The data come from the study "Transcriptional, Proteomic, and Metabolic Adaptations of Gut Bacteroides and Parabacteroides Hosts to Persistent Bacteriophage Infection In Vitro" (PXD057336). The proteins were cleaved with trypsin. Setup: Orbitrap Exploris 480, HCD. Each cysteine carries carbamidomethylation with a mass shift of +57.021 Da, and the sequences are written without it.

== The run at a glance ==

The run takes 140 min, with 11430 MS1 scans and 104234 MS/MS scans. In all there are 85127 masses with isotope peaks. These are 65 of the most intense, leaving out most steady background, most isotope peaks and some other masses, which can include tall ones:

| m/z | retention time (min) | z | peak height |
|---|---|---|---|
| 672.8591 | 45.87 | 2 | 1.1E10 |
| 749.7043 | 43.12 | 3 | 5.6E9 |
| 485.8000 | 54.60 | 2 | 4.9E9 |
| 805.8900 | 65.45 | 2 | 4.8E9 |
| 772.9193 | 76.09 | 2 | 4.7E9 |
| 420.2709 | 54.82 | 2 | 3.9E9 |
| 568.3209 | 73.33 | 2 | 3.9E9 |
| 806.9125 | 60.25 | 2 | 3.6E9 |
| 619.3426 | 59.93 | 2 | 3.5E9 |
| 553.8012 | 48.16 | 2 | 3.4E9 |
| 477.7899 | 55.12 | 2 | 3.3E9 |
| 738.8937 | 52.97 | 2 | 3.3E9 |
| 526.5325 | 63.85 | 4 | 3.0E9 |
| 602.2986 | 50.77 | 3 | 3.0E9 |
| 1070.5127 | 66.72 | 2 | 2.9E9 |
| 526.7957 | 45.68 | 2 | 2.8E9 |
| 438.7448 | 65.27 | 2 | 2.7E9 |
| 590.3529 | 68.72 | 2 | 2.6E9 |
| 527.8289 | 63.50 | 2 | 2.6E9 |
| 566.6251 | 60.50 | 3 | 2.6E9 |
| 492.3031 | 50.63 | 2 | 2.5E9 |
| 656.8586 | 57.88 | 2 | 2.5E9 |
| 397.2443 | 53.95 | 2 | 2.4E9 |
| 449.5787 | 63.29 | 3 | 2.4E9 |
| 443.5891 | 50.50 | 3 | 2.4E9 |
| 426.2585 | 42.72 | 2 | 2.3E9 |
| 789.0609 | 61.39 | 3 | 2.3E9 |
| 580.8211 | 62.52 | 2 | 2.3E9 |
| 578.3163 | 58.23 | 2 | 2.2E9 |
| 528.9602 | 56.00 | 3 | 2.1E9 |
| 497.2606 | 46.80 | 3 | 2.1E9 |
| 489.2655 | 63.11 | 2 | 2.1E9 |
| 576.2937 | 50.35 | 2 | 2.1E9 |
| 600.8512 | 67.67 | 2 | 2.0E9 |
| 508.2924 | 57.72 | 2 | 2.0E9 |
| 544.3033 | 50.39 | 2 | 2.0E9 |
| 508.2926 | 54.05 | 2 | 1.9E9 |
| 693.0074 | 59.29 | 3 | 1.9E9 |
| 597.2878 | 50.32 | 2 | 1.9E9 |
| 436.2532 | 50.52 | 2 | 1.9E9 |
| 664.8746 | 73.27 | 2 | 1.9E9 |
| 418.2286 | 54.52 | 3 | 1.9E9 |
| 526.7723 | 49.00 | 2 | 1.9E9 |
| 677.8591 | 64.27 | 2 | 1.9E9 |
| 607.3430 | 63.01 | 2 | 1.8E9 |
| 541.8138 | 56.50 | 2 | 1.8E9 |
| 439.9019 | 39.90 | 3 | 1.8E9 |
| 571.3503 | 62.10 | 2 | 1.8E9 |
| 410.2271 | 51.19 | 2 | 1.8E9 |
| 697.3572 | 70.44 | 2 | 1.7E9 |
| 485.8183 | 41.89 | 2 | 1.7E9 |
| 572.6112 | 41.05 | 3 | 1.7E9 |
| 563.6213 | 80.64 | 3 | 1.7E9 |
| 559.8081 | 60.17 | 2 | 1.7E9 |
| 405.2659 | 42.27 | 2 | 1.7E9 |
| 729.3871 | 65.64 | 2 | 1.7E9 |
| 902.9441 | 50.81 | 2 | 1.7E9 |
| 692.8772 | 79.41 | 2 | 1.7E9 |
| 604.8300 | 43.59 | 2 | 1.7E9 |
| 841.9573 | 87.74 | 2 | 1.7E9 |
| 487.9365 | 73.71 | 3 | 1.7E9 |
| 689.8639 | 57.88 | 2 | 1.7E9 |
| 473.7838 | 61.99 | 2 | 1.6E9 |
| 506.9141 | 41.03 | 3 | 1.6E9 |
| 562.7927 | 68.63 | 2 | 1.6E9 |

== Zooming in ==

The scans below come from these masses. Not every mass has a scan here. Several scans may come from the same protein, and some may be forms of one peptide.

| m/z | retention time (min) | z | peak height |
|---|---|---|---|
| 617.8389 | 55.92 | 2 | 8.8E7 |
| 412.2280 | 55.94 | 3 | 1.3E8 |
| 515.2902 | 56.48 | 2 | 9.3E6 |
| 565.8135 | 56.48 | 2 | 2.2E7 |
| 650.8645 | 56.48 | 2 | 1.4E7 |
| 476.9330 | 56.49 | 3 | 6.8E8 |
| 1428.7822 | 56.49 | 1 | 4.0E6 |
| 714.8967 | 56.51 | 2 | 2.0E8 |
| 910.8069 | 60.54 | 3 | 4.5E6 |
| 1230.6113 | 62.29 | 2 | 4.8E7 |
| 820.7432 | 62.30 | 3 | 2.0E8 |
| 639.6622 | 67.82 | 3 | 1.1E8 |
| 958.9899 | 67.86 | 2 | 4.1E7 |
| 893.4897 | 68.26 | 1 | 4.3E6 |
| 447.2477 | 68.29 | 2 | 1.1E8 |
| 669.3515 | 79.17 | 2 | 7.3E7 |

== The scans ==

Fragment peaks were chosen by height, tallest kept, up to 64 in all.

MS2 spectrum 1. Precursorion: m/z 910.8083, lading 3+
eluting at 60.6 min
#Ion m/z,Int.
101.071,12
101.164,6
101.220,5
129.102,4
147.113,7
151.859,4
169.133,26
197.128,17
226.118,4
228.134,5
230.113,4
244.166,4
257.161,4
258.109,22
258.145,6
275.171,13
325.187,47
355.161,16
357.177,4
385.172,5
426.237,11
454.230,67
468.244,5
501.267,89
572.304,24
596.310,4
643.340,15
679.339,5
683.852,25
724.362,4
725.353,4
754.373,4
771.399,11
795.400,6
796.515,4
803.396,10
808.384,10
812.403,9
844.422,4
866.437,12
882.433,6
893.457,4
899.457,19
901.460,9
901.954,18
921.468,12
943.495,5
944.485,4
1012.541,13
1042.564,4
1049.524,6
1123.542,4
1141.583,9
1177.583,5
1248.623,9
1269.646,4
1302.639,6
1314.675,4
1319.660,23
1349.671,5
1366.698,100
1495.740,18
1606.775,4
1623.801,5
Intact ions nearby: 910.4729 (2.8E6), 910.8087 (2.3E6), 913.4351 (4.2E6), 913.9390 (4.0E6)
Suggested sequence: LRSQLSDKDMQLSNAVQQANNLQK isolated at M+1
Estimated confidence: 0.90
Could also be: none
Fragment matches: 101.071 [imm Q], 129.102 [y1-H2O], 147.113 [y1], 257.161 [y2-H2O], 258.145 [y2-NH3], 275.171 [y2], 844.422 [b15^2+], 943.495 [y8], 1042.564 [y9], 1302.639 [b11], 1314.675 [y12]

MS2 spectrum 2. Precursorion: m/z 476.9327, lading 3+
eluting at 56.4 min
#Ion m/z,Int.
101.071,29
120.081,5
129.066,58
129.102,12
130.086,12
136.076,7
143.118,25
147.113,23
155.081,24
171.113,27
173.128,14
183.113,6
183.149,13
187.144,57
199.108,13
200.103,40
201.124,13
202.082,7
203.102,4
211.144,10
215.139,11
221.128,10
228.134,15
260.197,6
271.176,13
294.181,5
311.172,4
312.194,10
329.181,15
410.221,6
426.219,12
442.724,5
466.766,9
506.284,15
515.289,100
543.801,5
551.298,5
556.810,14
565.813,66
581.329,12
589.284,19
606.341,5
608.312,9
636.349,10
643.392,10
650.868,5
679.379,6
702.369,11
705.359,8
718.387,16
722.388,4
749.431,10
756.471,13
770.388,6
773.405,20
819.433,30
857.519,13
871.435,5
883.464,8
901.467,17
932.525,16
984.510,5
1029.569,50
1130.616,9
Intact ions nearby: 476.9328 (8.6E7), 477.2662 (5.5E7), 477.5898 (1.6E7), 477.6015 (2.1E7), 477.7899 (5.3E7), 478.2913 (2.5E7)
Suggested sequence: AGAVTPLTHSSFLK
Estimated confidence: 0.99
Could also be: none
Fragment matches: 101.071 [a2], 120.081 [imm F], 129.066 [b2], 129.102 [y1-H2O], 130.086 [y1-NH3], 143.118 [int AV-CO], 147.113 [y1], 171.113 [int AV], 173.128 [int VT-CO], 183.113 [int VT-H2O], 183.149 [int PL-CO], 199.108 [int TP], 200.103 [b3], 201.124 [int VT], 211.144 [int PL], 228.134 [int GAV], 260.197 [y2], 294.181 [int TPL-H2O], 312.194 [int TPL], 410.221 [y7^2+], 466.766 [y8^2+], 506.284 [y9-H2O^2+], 515.289 [y9^2+], 556.810 [y10-H2O^2+], 565.813 [y10^2+], 581.329 [y5], 606.341 [y11-H2O^2+], 650.868 [y12^2+], 679.379 [y13^2+], 718.387 [y6], 819.433 [y7], 932.525 [y8], 1029.569 [y9], 1130.616 [y10]
Probable co-eluting peptide: TLNSLQALYGHGR, charge 3, m/z 477.25; its peaks: 215.139 [b2], 329.181 [b3], 426.219 [y4], 589.284 [y5], 702.369 [y6], 773.405 [y7], 901.467 [y8]

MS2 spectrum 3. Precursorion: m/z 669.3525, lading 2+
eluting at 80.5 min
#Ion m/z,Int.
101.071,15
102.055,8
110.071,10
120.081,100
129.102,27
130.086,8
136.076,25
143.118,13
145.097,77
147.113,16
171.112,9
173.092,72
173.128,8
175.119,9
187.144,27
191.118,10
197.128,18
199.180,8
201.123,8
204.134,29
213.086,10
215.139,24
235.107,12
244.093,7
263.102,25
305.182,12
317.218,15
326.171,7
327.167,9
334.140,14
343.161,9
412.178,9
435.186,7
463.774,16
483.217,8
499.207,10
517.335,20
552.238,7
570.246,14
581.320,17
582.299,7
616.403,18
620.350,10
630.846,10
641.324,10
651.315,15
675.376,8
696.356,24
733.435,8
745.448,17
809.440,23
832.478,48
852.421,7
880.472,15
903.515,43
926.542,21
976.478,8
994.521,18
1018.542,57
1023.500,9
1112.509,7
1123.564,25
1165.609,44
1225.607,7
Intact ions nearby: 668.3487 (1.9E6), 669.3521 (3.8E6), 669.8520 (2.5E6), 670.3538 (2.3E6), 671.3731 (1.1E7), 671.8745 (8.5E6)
Suggested sequence: TAFDASEVSLLGK
Estimated confidence: 0.95
Could also be: none
Fragment matches: 102.055 [imm E], 120.081 [imm F], 129.102 [y1-H2O], 130.086 [y1-NH3], 143.118 [int LG-CO], 145.097 [a2], 147.113 [y1], 171.112 [int LG], 173.092 [b2], 173.128 [int SL-CO], 201.123 [int SL], 204.134 [y2], 235.107 [int FD-CO], 263.102 [int FD], 317.218 [y3], 334.140 [int AFD], 435.186 [b4], 517.335 [y5], 616.403 [y6], 745.448 [y7], 832.478 [y8], 903.515 [y9], 1018.542 [y10], 1165.609 [y11]

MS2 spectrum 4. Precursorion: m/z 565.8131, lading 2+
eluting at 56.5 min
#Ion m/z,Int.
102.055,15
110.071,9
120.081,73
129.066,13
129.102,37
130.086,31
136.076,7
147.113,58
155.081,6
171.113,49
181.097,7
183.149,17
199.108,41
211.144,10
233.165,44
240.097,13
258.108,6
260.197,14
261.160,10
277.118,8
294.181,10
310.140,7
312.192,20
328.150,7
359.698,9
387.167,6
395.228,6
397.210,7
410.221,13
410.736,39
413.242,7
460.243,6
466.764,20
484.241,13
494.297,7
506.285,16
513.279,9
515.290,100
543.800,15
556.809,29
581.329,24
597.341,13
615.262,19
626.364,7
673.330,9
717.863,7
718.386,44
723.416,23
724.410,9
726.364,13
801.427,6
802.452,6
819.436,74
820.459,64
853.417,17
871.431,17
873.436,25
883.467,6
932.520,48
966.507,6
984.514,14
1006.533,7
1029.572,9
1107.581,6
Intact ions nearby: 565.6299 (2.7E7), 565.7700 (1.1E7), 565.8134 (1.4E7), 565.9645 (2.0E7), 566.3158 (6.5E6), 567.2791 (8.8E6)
Compared with scan 2, this peptide measures about 298.16 Da lighter. The two peak together, so the shorter may have broken off the longer in the ion source. The peaks in common include that scan's y5, y6, y7, y7^2+, y8, y8^2+, y9 and y9^2+.
Suggested sequence: TPLTHSSFLK
Estimated confidence: 0.99
Could also be: none
Fragment matches: 110.071 [imm H], 120.081 [imm F], 129.102 [y1-H2O], 130.086 [y1-NH3], 147.113 [y1], 171.113 [a2], 181.097 [b2-H2O], 183.149 [int PL-CO], 199.108 [b2], 211.144 [int PL], 233.165 [int FL-CO], 260.197 [y2], 261.160 [int FL], 294.181 [b3-H2O], 312.192 [b3], 359.698 [y6^2+], 395.228 [b4-H2O], 410.221 [y7^2+], 413.242 [b4], 466.764 [y8^2+], 494.297 [y4], 506.285 [y9-H2O^2+], 515.290 [y9^2+], 556.809 [precursor-H2O^2+], 581.329 [y5], 718.386 [y6], 801.427 [y7-H2O], 819.436 [y7], 853.417 [b8-H2O], 871.431 [b8], 932.520 [y8], 966.507 [b9-H2O], 984.514 [b9], 1029.572 [y9]

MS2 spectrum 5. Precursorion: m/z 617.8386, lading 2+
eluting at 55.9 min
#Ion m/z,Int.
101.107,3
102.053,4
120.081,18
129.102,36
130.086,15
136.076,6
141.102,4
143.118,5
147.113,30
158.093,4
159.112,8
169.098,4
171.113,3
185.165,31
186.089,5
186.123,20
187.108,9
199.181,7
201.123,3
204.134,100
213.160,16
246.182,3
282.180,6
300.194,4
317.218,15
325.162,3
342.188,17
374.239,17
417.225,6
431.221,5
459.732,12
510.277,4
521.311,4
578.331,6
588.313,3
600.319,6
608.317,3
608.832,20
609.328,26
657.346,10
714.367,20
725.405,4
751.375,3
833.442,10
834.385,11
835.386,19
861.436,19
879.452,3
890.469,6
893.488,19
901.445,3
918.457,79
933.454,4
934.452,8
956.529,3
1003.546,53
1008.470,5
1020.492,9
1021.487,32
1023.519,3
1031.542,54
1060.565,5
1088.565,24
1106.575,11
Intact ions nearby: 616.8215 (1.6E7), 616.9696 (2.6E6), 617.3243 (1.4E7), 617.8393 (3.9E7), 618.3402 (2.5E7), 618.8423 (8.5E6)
Suggested sequence: NARPAFGFGIGK
Estimated confidence: 0.99
Could also be: none
Fragment matches: 101.107 [imm K], 120.081 [imm F], 129.102 [y1-H2O], 130.086 [y1-NH3], 141.102 [int PA-CO], 143.118 [int GI-CO], 147.113 [y1], 158.093 [a2], 169.098 [int PA], 171.113 [int GI], 186.089 [b2], 186.123 [y2-H2O], 187.108 [y2-NH3], 204.134 [y2], 300.194 [y3-NH3], 317.218 [y3], 325.162 [b3-NH3], 342.188 [b3], 374.239 [y4], 431.221 [b8^2+], 459.732 [b9^2+], 510.277 [b5], 521.311 [y5], 578.331 [y6], 608.832 [precursor-H2O^2+], 609.328 [precursor-NH3^2+], 657.346 [b6], 714.367 [b7], 833.442 [a8], 861.436 [b8], 890.469 [a9], 893.488 [y9], 918.457 [b9], 1003.546 [a10], 1031.542 [b10], 1060.565 [a11], 1088.565 [b11]

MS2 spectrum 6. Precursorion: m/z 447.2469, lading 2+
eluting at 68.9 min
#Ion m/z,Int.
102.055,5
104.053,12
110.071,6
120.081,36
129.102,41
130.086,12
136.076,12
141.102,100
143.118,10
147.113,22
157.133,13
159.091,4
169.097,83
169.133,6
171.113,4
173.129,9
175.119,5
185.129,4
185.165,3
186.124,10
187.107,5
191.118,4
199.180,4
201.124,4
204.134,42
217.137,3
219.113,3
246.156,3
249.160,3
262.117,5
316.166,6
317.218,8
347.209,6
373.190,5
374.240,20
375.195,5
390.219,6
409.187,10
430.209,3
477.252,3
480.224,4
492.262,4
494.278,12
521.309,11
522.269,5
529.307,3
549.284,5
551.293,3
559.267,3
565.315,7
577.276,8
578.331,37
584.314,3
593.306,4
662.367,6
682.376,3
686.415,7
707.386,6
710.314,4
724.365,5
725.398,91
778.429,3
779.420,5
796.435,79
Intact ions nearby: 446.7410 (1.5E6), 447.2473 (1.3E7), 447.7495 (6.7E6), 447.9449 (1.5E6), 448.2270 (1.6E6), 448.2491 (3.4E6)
Relative to scan 5, this peptide measures about 341.18 Da lighter. Recurring here: scan 5's y1, y2, y3, y4, y5 and y6. Shifted by that mass: scan 5's b5 to 169.097 (b2 here), b6 to 316.166 (b3 here), b7 to 373.190 (b4 here), b9 to 577.276 (b6 here).
Suggested sequence: PAFGFGIGK
Estimated confidence: 0.99
Could also be: none
Fragment matches: 120.081 [imm F], 129.102 [y1-H2O], 130.086 [y1-NH3], 141.102 [a2], 143.118 [int GI-CO], 147.113 [y1], 169.097 [b2], 171.113 [int GI], 186.124 [y2-H2O], 187.107 [y2-NH3], 191.118 [int AF-CO], 204.134 [y2], 219.113 [int AF], 262.117 [int GFG], 316.166 [b3], 317.218 [y3], 373.190 [b4], 374.240 [y4], 409.187 [int FGFG], 521.309 [y5], 549.284 [a6], 559.267 [b6-H2O], 577.276 [b6], 578.331 [y6], 725.398 [y7], 796.435 [y8]

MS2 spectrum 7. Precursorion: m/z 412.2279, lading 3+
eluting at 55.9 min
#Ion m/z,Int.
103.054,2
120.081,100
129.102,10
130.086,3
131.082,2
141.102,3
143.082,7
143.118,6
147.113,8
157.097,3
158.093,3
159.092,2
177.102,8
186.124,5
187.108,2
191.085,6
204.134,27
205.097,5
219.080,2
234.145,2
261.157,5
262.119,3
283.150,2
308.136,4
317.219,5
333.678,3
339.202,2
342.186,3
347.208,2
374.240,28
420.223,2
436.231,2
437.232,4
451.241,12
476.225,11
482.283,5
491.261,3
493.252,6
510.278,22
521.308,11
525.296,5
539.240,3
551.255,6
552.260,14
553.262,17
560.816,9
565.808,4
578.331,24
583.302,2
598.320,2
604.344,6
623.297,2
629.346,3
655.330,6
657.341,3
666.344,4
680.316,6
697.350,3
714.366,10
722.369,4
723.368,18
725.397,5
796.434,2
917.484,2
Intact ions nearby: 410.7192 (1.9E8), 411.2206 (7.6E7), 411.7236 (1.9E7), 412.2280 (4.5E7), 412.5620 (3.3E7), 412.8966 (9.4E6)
The same neutral mass as scan 5, at another charge and at about the same time. Recurring here: scan 5's b6, b7, y1, y2, y3, y4, y5 and y6.
Suggested sequence: NARPAFGFGIGK
Estimated confidence: 0.99
Could also be: none
Fragment matches: 120.081 [imm F], 129.102 [y1-H2O], 130.086 [y1-NH3], 147.113 [y1], 158.093 [a2], 177.102 [int FG-CO], 186.124 [y2-H2O], 187.108 [y2-NH3], 204.134 [y2], 205.097 [int FG], 261.157 [y5^2+], 262.119 [int GFG], 317.219 [y3], 342.186 [b3], 374.240 [y4], 482.283 [a5], 493.252 [b5-NH3], 510.278 [b5], 521.308 [y5], 525.296 [y10^2+], 560.816 [y11^2+], 578.331 [y6], 629.346 [a6], 657.341 [b6], 714.366 [b7], 725.397 [y7], 796.434 [y8]

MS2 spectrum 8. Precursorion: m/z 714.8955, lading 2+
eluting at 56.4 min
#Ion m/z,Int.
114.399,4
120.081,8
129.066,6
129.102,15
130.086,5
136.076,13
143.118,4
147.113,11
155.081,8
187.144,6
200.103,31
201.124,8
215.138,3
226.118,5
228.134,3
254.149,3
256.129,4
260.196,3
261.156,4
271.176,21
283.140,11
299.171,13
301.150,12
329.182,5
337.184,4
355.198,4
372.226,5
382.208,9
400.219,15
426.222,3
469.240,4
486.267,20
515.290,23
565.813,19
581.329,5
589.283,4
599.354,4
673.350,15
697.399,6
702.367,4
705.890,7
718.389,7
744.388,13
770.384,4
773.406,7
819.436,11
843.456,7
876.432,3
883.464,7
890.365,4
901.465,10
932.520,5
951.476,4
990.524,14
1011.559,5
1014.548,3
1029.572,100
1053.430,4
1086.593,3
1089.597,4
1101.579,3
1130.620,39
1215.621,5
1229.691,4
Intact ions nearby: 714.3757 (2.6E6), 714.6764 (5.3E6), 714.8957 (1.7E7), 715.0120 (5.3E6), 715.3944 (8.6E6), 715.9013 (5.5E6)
The same neutral mass as scan 2, at another charge and at about the same time. Recurring here: that scan's y5, y6, y7, y8, y9, y9^2+, y10 and y10^2+.
Suggested sequence: AGAVTPLTHSSFLK
Estimated confidence: 0.99
Could also be: none
Fragment matches: 120.081 [imm F], 129.066 [b2], 129.102 [y1-H2O], 130.086 [y1-NH3], 147.113 [y1], 200.103 [b3], 201.124 [int VT], 228.134 [int GAV], 260.196 [y2], 271.176 [a4], 299.171 [b4], 372.226 [a5], 382.208 [b5-H2O], 400.219 [b5], 515.290 [y9^2+], 565.813 [y10^2+], 581.329 [y5], 705.890 [precursor-H2O^2+], 718.389 [y6], 819.436 [y7], 932.520 [y8], 1011.559 [y9-H2O], 1029.572 [y9], 1130.620 [y10], 1229.691 [y11]
Probable co-eluting peptide: TLNSLQALYGHGR, charge 2, m/z 715.38; its peaks: 215.138 [b2], 329.182 [b3], 426.222 [y4], 589.283 [y5], 702.367 [y6], 773.406 [y7], 901.465 [y8], 1014.548 [y9], 1101.579 [y10], 1215.621 [y11]

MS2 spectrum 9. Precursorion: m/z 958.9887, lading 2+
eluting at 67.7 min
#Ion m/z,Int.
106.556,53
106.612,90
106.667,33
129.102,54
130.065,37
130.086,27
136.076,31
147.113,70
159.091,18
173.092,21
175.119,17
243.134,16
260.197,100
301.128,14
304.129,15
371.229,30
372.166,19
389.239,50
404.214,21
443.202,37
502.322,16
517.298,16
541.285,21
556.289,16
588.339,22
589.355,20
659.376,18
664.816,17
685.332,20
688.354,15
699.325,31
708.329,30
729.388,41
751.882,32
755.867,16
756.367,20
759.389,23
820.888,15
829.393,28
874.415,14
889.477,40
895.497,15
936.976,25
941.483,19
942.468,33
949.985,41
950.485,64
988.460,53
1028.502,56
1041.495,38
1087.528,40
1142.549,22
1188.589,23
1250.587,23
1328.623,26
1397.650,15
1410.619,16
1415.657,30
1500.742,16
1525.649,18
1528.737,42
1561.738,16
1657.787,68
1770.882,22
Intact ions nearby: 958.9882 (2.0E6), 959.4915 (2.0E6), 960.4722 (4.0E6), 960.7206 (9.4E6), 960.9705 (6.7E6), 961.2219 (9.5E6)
Suggested sequence: TALEGTRPSDNWSIELK
Estimated confidence: 0.99
Could also be: none
Fragment matches: 129.102 [y1-H2O], 130.086 [y1-NH3], 147.113 [y1], 159.091 [imm W], 173.092 [b2], 243.134 [int LE], 260.197 [y2], 301.128 [int NW], 371.229 [y3-H2O], 389.239 [y3], 502.322 [y4], 589.355 [y5], 664.816 [b12^2+], 699.325 [b13-H2O^2+], 708.329 [b13^2+], 729.388 [b7], 751.882 [y13^2+], 755.867 [b14-H2O^2+], 756.367 [b14-NH3^2+], 820.888 [b15-NH3^2+], 829.393 [b15^2+], 889.477 [y7], 949.985 [precursor-H2O^2+], 950.485 [precursor-H2O^2+ iso1], 1028.502 [b10], 1142.549 [b11], 1188.589 [y10], 1328.623 [b12], 1397.650 [b13-H2O], 1415.657 [b13], 1500.742 [a14], 1528.737 [b14], 1657.787 [b15]

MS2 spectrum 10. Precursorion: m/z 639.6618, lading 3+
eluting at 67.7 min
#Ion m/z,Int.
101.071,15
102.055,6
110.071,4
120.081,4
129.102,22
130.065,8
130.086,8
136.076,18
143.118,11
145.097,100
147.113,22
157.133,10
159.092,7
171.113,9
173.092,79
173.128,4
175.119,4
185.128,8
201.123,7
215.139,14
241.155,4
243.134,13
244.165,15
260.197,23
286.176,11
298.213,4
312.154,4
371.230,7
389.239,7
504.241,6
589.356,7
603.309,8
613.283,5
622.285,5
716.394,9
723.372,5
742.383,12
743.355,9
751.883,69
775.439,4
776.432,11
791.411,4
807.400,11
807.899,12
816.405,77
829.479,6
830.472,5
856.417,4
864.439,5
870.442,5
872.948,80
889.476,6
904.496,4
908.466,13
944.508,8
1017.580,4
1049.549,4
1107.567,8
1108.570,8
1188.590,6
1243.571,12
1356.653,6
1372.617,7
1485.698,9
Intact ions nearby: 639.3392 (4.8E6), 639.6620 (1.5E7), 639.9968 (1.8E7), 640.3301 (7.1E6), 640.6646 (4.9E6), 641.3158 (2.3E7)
Same neutral mass as scan 9, in a different charge state and at about the same time. Shared peaks include scan 9's b2, y1, y2, y3, y5, y7, y10 and y13^2+.
Suggested sequence: TALEGTRPSDNWSIELK
Estimated confidence: 0.99
Could also be: none
Fragment matches: 102.055 [imm E], 129.102 [y1-H2O], 130.086 [y1-NH3], 145.097 [a2], 147.113 [y1], 157.133 [int AL-CO], 159.092 [imm W], 173.092 [b2], 173.128 [int SI-CO], 185.128 [int AL], 201.123 [int SI], 215.139 [int LE-CO], 243.134 [int LE], 260.197 [y2], 286.176 [b3], 371.230 [y3-H2O], 389.239 [y3], 589.356 [y5], 723.372 [y12^2+], 751.883 [y13^2+], 775.439 [y6], 807.400 [y14-H2O^2+], 807.899 [y14-NH3^2+], 816.405 [y14^2+], 864.439 [y15-NH3^2+], 872.948 [y15^2+], 889.476 [y7], 908.466 [y16^2+], 1188.590 [y10]
Probable co-eluting peptide: VAYDLLVNGEGK, charge 2, m/z 639.34; its peaks: 171.113 [b2], 504.241 [y5], 603.309 [y6], 716.394 [y7], 829.479 [y8], 944.508 [y9], 1107.567 [y10]

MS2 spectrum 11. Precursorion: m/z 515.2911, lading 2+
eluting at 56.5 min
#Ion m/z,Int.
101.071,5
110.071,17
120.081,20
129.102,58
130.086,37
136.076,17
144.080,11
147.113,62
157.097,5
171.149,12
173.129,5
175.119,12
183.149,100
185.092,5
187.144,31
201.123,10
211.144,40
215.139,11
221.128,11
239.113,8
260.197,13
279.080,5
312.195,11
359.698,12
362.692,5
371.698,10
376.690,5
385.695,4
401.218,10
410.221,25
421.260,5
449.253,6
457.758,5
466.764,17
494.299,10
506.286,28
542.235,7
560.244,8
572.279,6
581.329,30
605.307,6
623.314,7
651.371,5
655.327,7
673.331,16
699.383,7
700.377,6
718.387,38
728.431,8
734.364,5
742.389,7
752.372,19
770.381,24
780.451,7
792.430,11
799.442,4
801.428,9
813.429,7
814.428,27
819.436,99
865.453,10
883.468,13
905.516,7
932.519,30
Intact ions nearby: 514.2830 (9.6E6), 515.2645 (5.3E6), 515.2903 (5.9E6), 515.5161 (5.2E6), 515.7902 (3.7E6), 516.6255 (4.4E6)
Compared with scan 4, the neutral mass is about 101.04 Da lighter. The two peak together, so the shorter may have broken off the longer in the ion source. Recurring here: scan 4's y4, y5, y6, y6^2+, y7, y7^2+, y8 and y8^2+. Moved by the same mass: that scan's b3 to 211.144 (b2 here), b4 to 312.195 (b3 here), b8 to 770.381 (b7 here), b9 to 883.468 (b8 here).
Suggested sequence: PLTHSSFLK
Estimated confidence: 0.99
Could also be: none
Fragment matches: 110.071 [imm H], 120.081 [imm F], 129.102 [y1-H2O], 130.086 [y1-NH3], 147.113 [y1], 183.149 [a2], 187.144 [int LT-CO], 211.144 [b2], 215.139 [int LT], 239.113 [int TH], 260.197 [y2], 312.195 [b3], 359.698 [y6^2+], 376.690 [b7-H2O^2+], 385.695 [b7^2+], 401.218 [y7-H2O^2+], 410.221 [y7^2+], 449.253 [b4], 457.758 [y8-H2O^2+], 466.764 [y8^2+], 494.299 [y4], 506.286 [precursor-H2O^2+], 581.329 [y5], 605.307 [b6-H2O], 623.314 [b6], 700.377 [y6-H2O], 718.387 [y6], 742.389 [a7], 752.372 [b7-H2O], 770.381 [b7], 801.428 [y7-H2O], 819.436 [y7], 865.453 [b8-H2O], 883.468 [b8], 932.519 [y8]

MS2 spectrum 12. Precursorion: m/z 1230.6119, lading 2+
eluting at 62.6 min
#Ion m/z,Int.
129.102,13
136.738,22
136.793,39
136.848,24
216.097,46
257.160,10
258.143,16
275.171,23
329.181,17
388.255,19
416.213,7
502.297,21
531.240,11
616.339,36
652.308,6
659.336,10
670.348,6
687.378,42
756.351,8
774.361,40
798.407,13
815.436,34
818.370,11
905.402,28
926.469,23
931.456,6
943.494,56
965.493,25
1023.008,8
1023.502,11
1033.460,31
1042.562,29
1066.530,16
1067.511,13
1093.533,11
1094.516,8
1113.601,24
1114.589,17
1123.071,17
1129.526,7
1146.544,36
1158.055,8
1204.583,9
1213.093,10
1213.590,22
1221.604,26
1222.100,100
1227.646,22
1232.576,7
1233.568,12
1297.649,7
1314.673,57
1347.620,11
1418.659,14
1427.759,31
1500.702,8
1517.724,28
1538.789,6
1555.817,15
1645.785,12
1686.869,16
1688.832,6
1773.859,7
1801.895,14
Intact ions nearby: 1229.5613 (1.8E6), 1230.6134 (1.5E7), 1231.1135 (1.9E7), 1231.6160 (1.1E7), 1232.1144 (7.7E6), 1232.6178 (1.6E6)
Suggested sequence: SQLSDKDMQLSNAVQQANNLQK
Estimated confidence: 0.99
Could also be: none
Fragment matches: 129.102 [y1-H2O], 216.097 [b2], 257.160 [y2-H2O], 258.143 [y2-NH3], 275.171 [y2], 329.181 [b3], 388.255 [y3], 416.213 [b4], 502.297 [y4], 531.240 [b5], 616.339 [y5], 659.336 [b6], 670.348 [y6-NH3], 687.378 [y6], 756.351 [b7-H2O], 774.361 [b7], 798.407 [y7-NH3], 815.436 [y7], 905.402 [b8], 926.469 [y8-NH3], 943.494 [y8], 965.493 [y17^2+], 1023.008 [y18^2+], 1023.502 [y18^2+ iso1], 1033.460 [b9], 1042.562 [y9], 1066.530 [y19^2+], 1093.533 [b20^2+], 1113.601 [y10], 1123.071 [y20^2+], 1129.526 [b10-NH3], 1146.544 [b10], 1221.604 [precursor-H2O^2+], 1222.100 [precursor-NH3^2+], 1227.646 [y11], 1233.568 [b11], 1297.649 [y12-NH3], 1314.673 [y12], 1347.620 [b12], 1418.659 [b13], 1427.759 [y13], 1500.702 [b14-NH3], 1517.724 [b14], 1538.789 [y14-NH3], 1555.817 [y14], 1645.785 [b15], 1686.869 [y15], 1801.895 [y16]

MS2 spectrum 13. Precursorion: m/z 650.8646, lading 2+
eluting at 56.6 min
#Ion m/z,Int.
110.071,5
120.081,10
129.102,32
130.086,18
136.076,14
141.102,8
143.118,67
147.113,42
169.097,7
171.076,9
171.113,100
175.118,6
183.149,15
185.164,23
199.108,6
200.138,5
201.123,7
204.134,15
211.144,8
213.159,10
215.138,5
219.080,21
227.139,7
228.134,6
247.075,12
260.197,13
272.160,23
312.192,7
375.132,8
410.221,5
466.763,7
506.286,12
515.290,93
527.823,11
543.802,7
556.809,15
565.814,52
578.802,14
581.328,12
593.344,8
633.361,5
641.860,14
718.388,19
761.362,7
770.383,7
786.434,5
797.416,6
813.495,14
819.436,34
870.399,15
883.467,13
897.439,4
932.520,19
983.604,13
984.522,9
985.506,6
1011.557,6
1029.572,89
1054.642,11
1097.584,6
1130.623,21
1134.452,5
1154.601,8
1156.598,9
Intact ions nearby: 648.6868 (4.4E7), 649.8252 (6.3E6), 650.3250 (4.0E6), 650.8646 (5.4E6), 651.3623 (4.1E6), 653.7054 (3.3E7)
Against scan 2, the neutral mass is about 128.06 Da lighter. The two peak together, so the shorter may have broken off the longer in the ion source. Recurring here: scan 2's y7, y7^2+, y8, y8^2+, y9, y9^2+, y10 and y10^2+.
Suggested sequence: AVTPLTHSSFLK
Estimated confidence: 0.99
Could also be: none
Fragment matches: 110.071 [imm H], 120.081 [imm F], 129.102 [y1-H2O], 130.086 [y1-NH3], 143.118 [a2], 147.113 [y1], 171.113 [b2], 183.149 [int PL-CO], 199.108 [int TP], 201.123 [int VT], 211.144 [int PL], 215.138 [int LT], 260.197 [y2], 272.160 [b3], 312.192 [int TPL], 410.221 [y7^2+], 466.763 [y8^2+], 506.286 [y9-H2O^2+], 515.290 [y9^2+], 556.809 [y10-H2O^2+], 565.814 [y10^2+], 581.328 [y5], 641.860 [precursor-H2O^2+], 718.388 [y6], 819.436 [y7], 932.520 [y8], 1011.557 [y9-H2O], 1029.572 [y9], 1130.623 [y10]

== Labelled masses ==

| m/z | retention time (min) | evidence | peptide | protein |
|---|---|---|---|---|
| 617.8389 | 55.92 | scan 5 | NARPAFGFGIGK | OmpA family protein (A0A3E4KXJ6) |
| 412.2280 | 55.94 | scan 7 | NARPAFGFGIGK | OmpA family protein (A0A3E4KXJ6) |
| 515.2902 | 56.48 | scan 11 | PLTHSSFLK | OmpA family protein (A0A3E4KXJ6) |
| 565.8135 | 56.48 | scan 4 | TPLTHSSFLK | OmpA family protein (A0A3E4KXJ6) |
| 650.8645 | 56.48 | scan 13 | AVTPLTHSSFLK | OmpA family protein (A0A3E4KXJ6) |
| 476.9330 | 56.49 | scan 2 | AGAVTPLTHSSFLK | OmpA family protein (A0A3E4KXJ6) |
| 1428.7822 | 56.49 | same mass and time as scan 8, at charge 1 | AGAVTPLTHSSFLK | OmpA family protein (A0A3E4KXJ6) |
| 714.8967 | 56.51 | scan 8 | AGAVTPLTHSSFLK | OmpA family protein (A0A3E4KXJ6) |
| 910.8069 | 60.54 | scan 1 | LRSQLSDKDMQLSNAVQQANNLQK isolated at M+1 | OmpA family protein (A0A3E4KXJ6) |
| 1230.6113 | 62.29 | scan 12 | SQLSDKDMQLSNAVQQANNLQK | OmpA family protein (A0A3E4KXJ6) |
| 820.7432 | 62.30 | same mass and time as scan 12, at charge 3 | SQLSDKDMQLSNAVQQANNLQK | OmpA family protein (A0A3E4KXJ6) |
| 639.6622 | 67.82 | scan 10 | TALEGTRPSDNWSIELK | OmpA family protein (A0A3E4KXJ6) |
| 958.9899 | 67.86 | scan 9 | TALEGTRPSDNWSIELK | OmpA family protein (A0A3E4KXJ6) |
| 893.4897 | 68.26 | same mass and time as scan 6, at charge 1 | PAFGFGIGK | OmpA family protein (A0A3E4KXJ6) |
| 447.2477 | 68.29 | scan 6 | PAFGFGIGK | OmpA family protein (A0A3E4KXJ6) |
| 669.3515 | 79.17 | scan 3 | TAFDASEVSLLGK | OmpA family protein (A0A3E4KXJ6) |

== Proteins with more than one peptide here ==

- Scans 1, 2, 3, 4, 5, 6, 7, 8, 9, 10, 11, 12 and 13: 10 peptides of OmpA family protein (DWX27_03690, A0A3E4KXJ6, Bacteroides intestinalis). These scans cover residues 24-66, 89-101 and 230-253 of its 380 residues.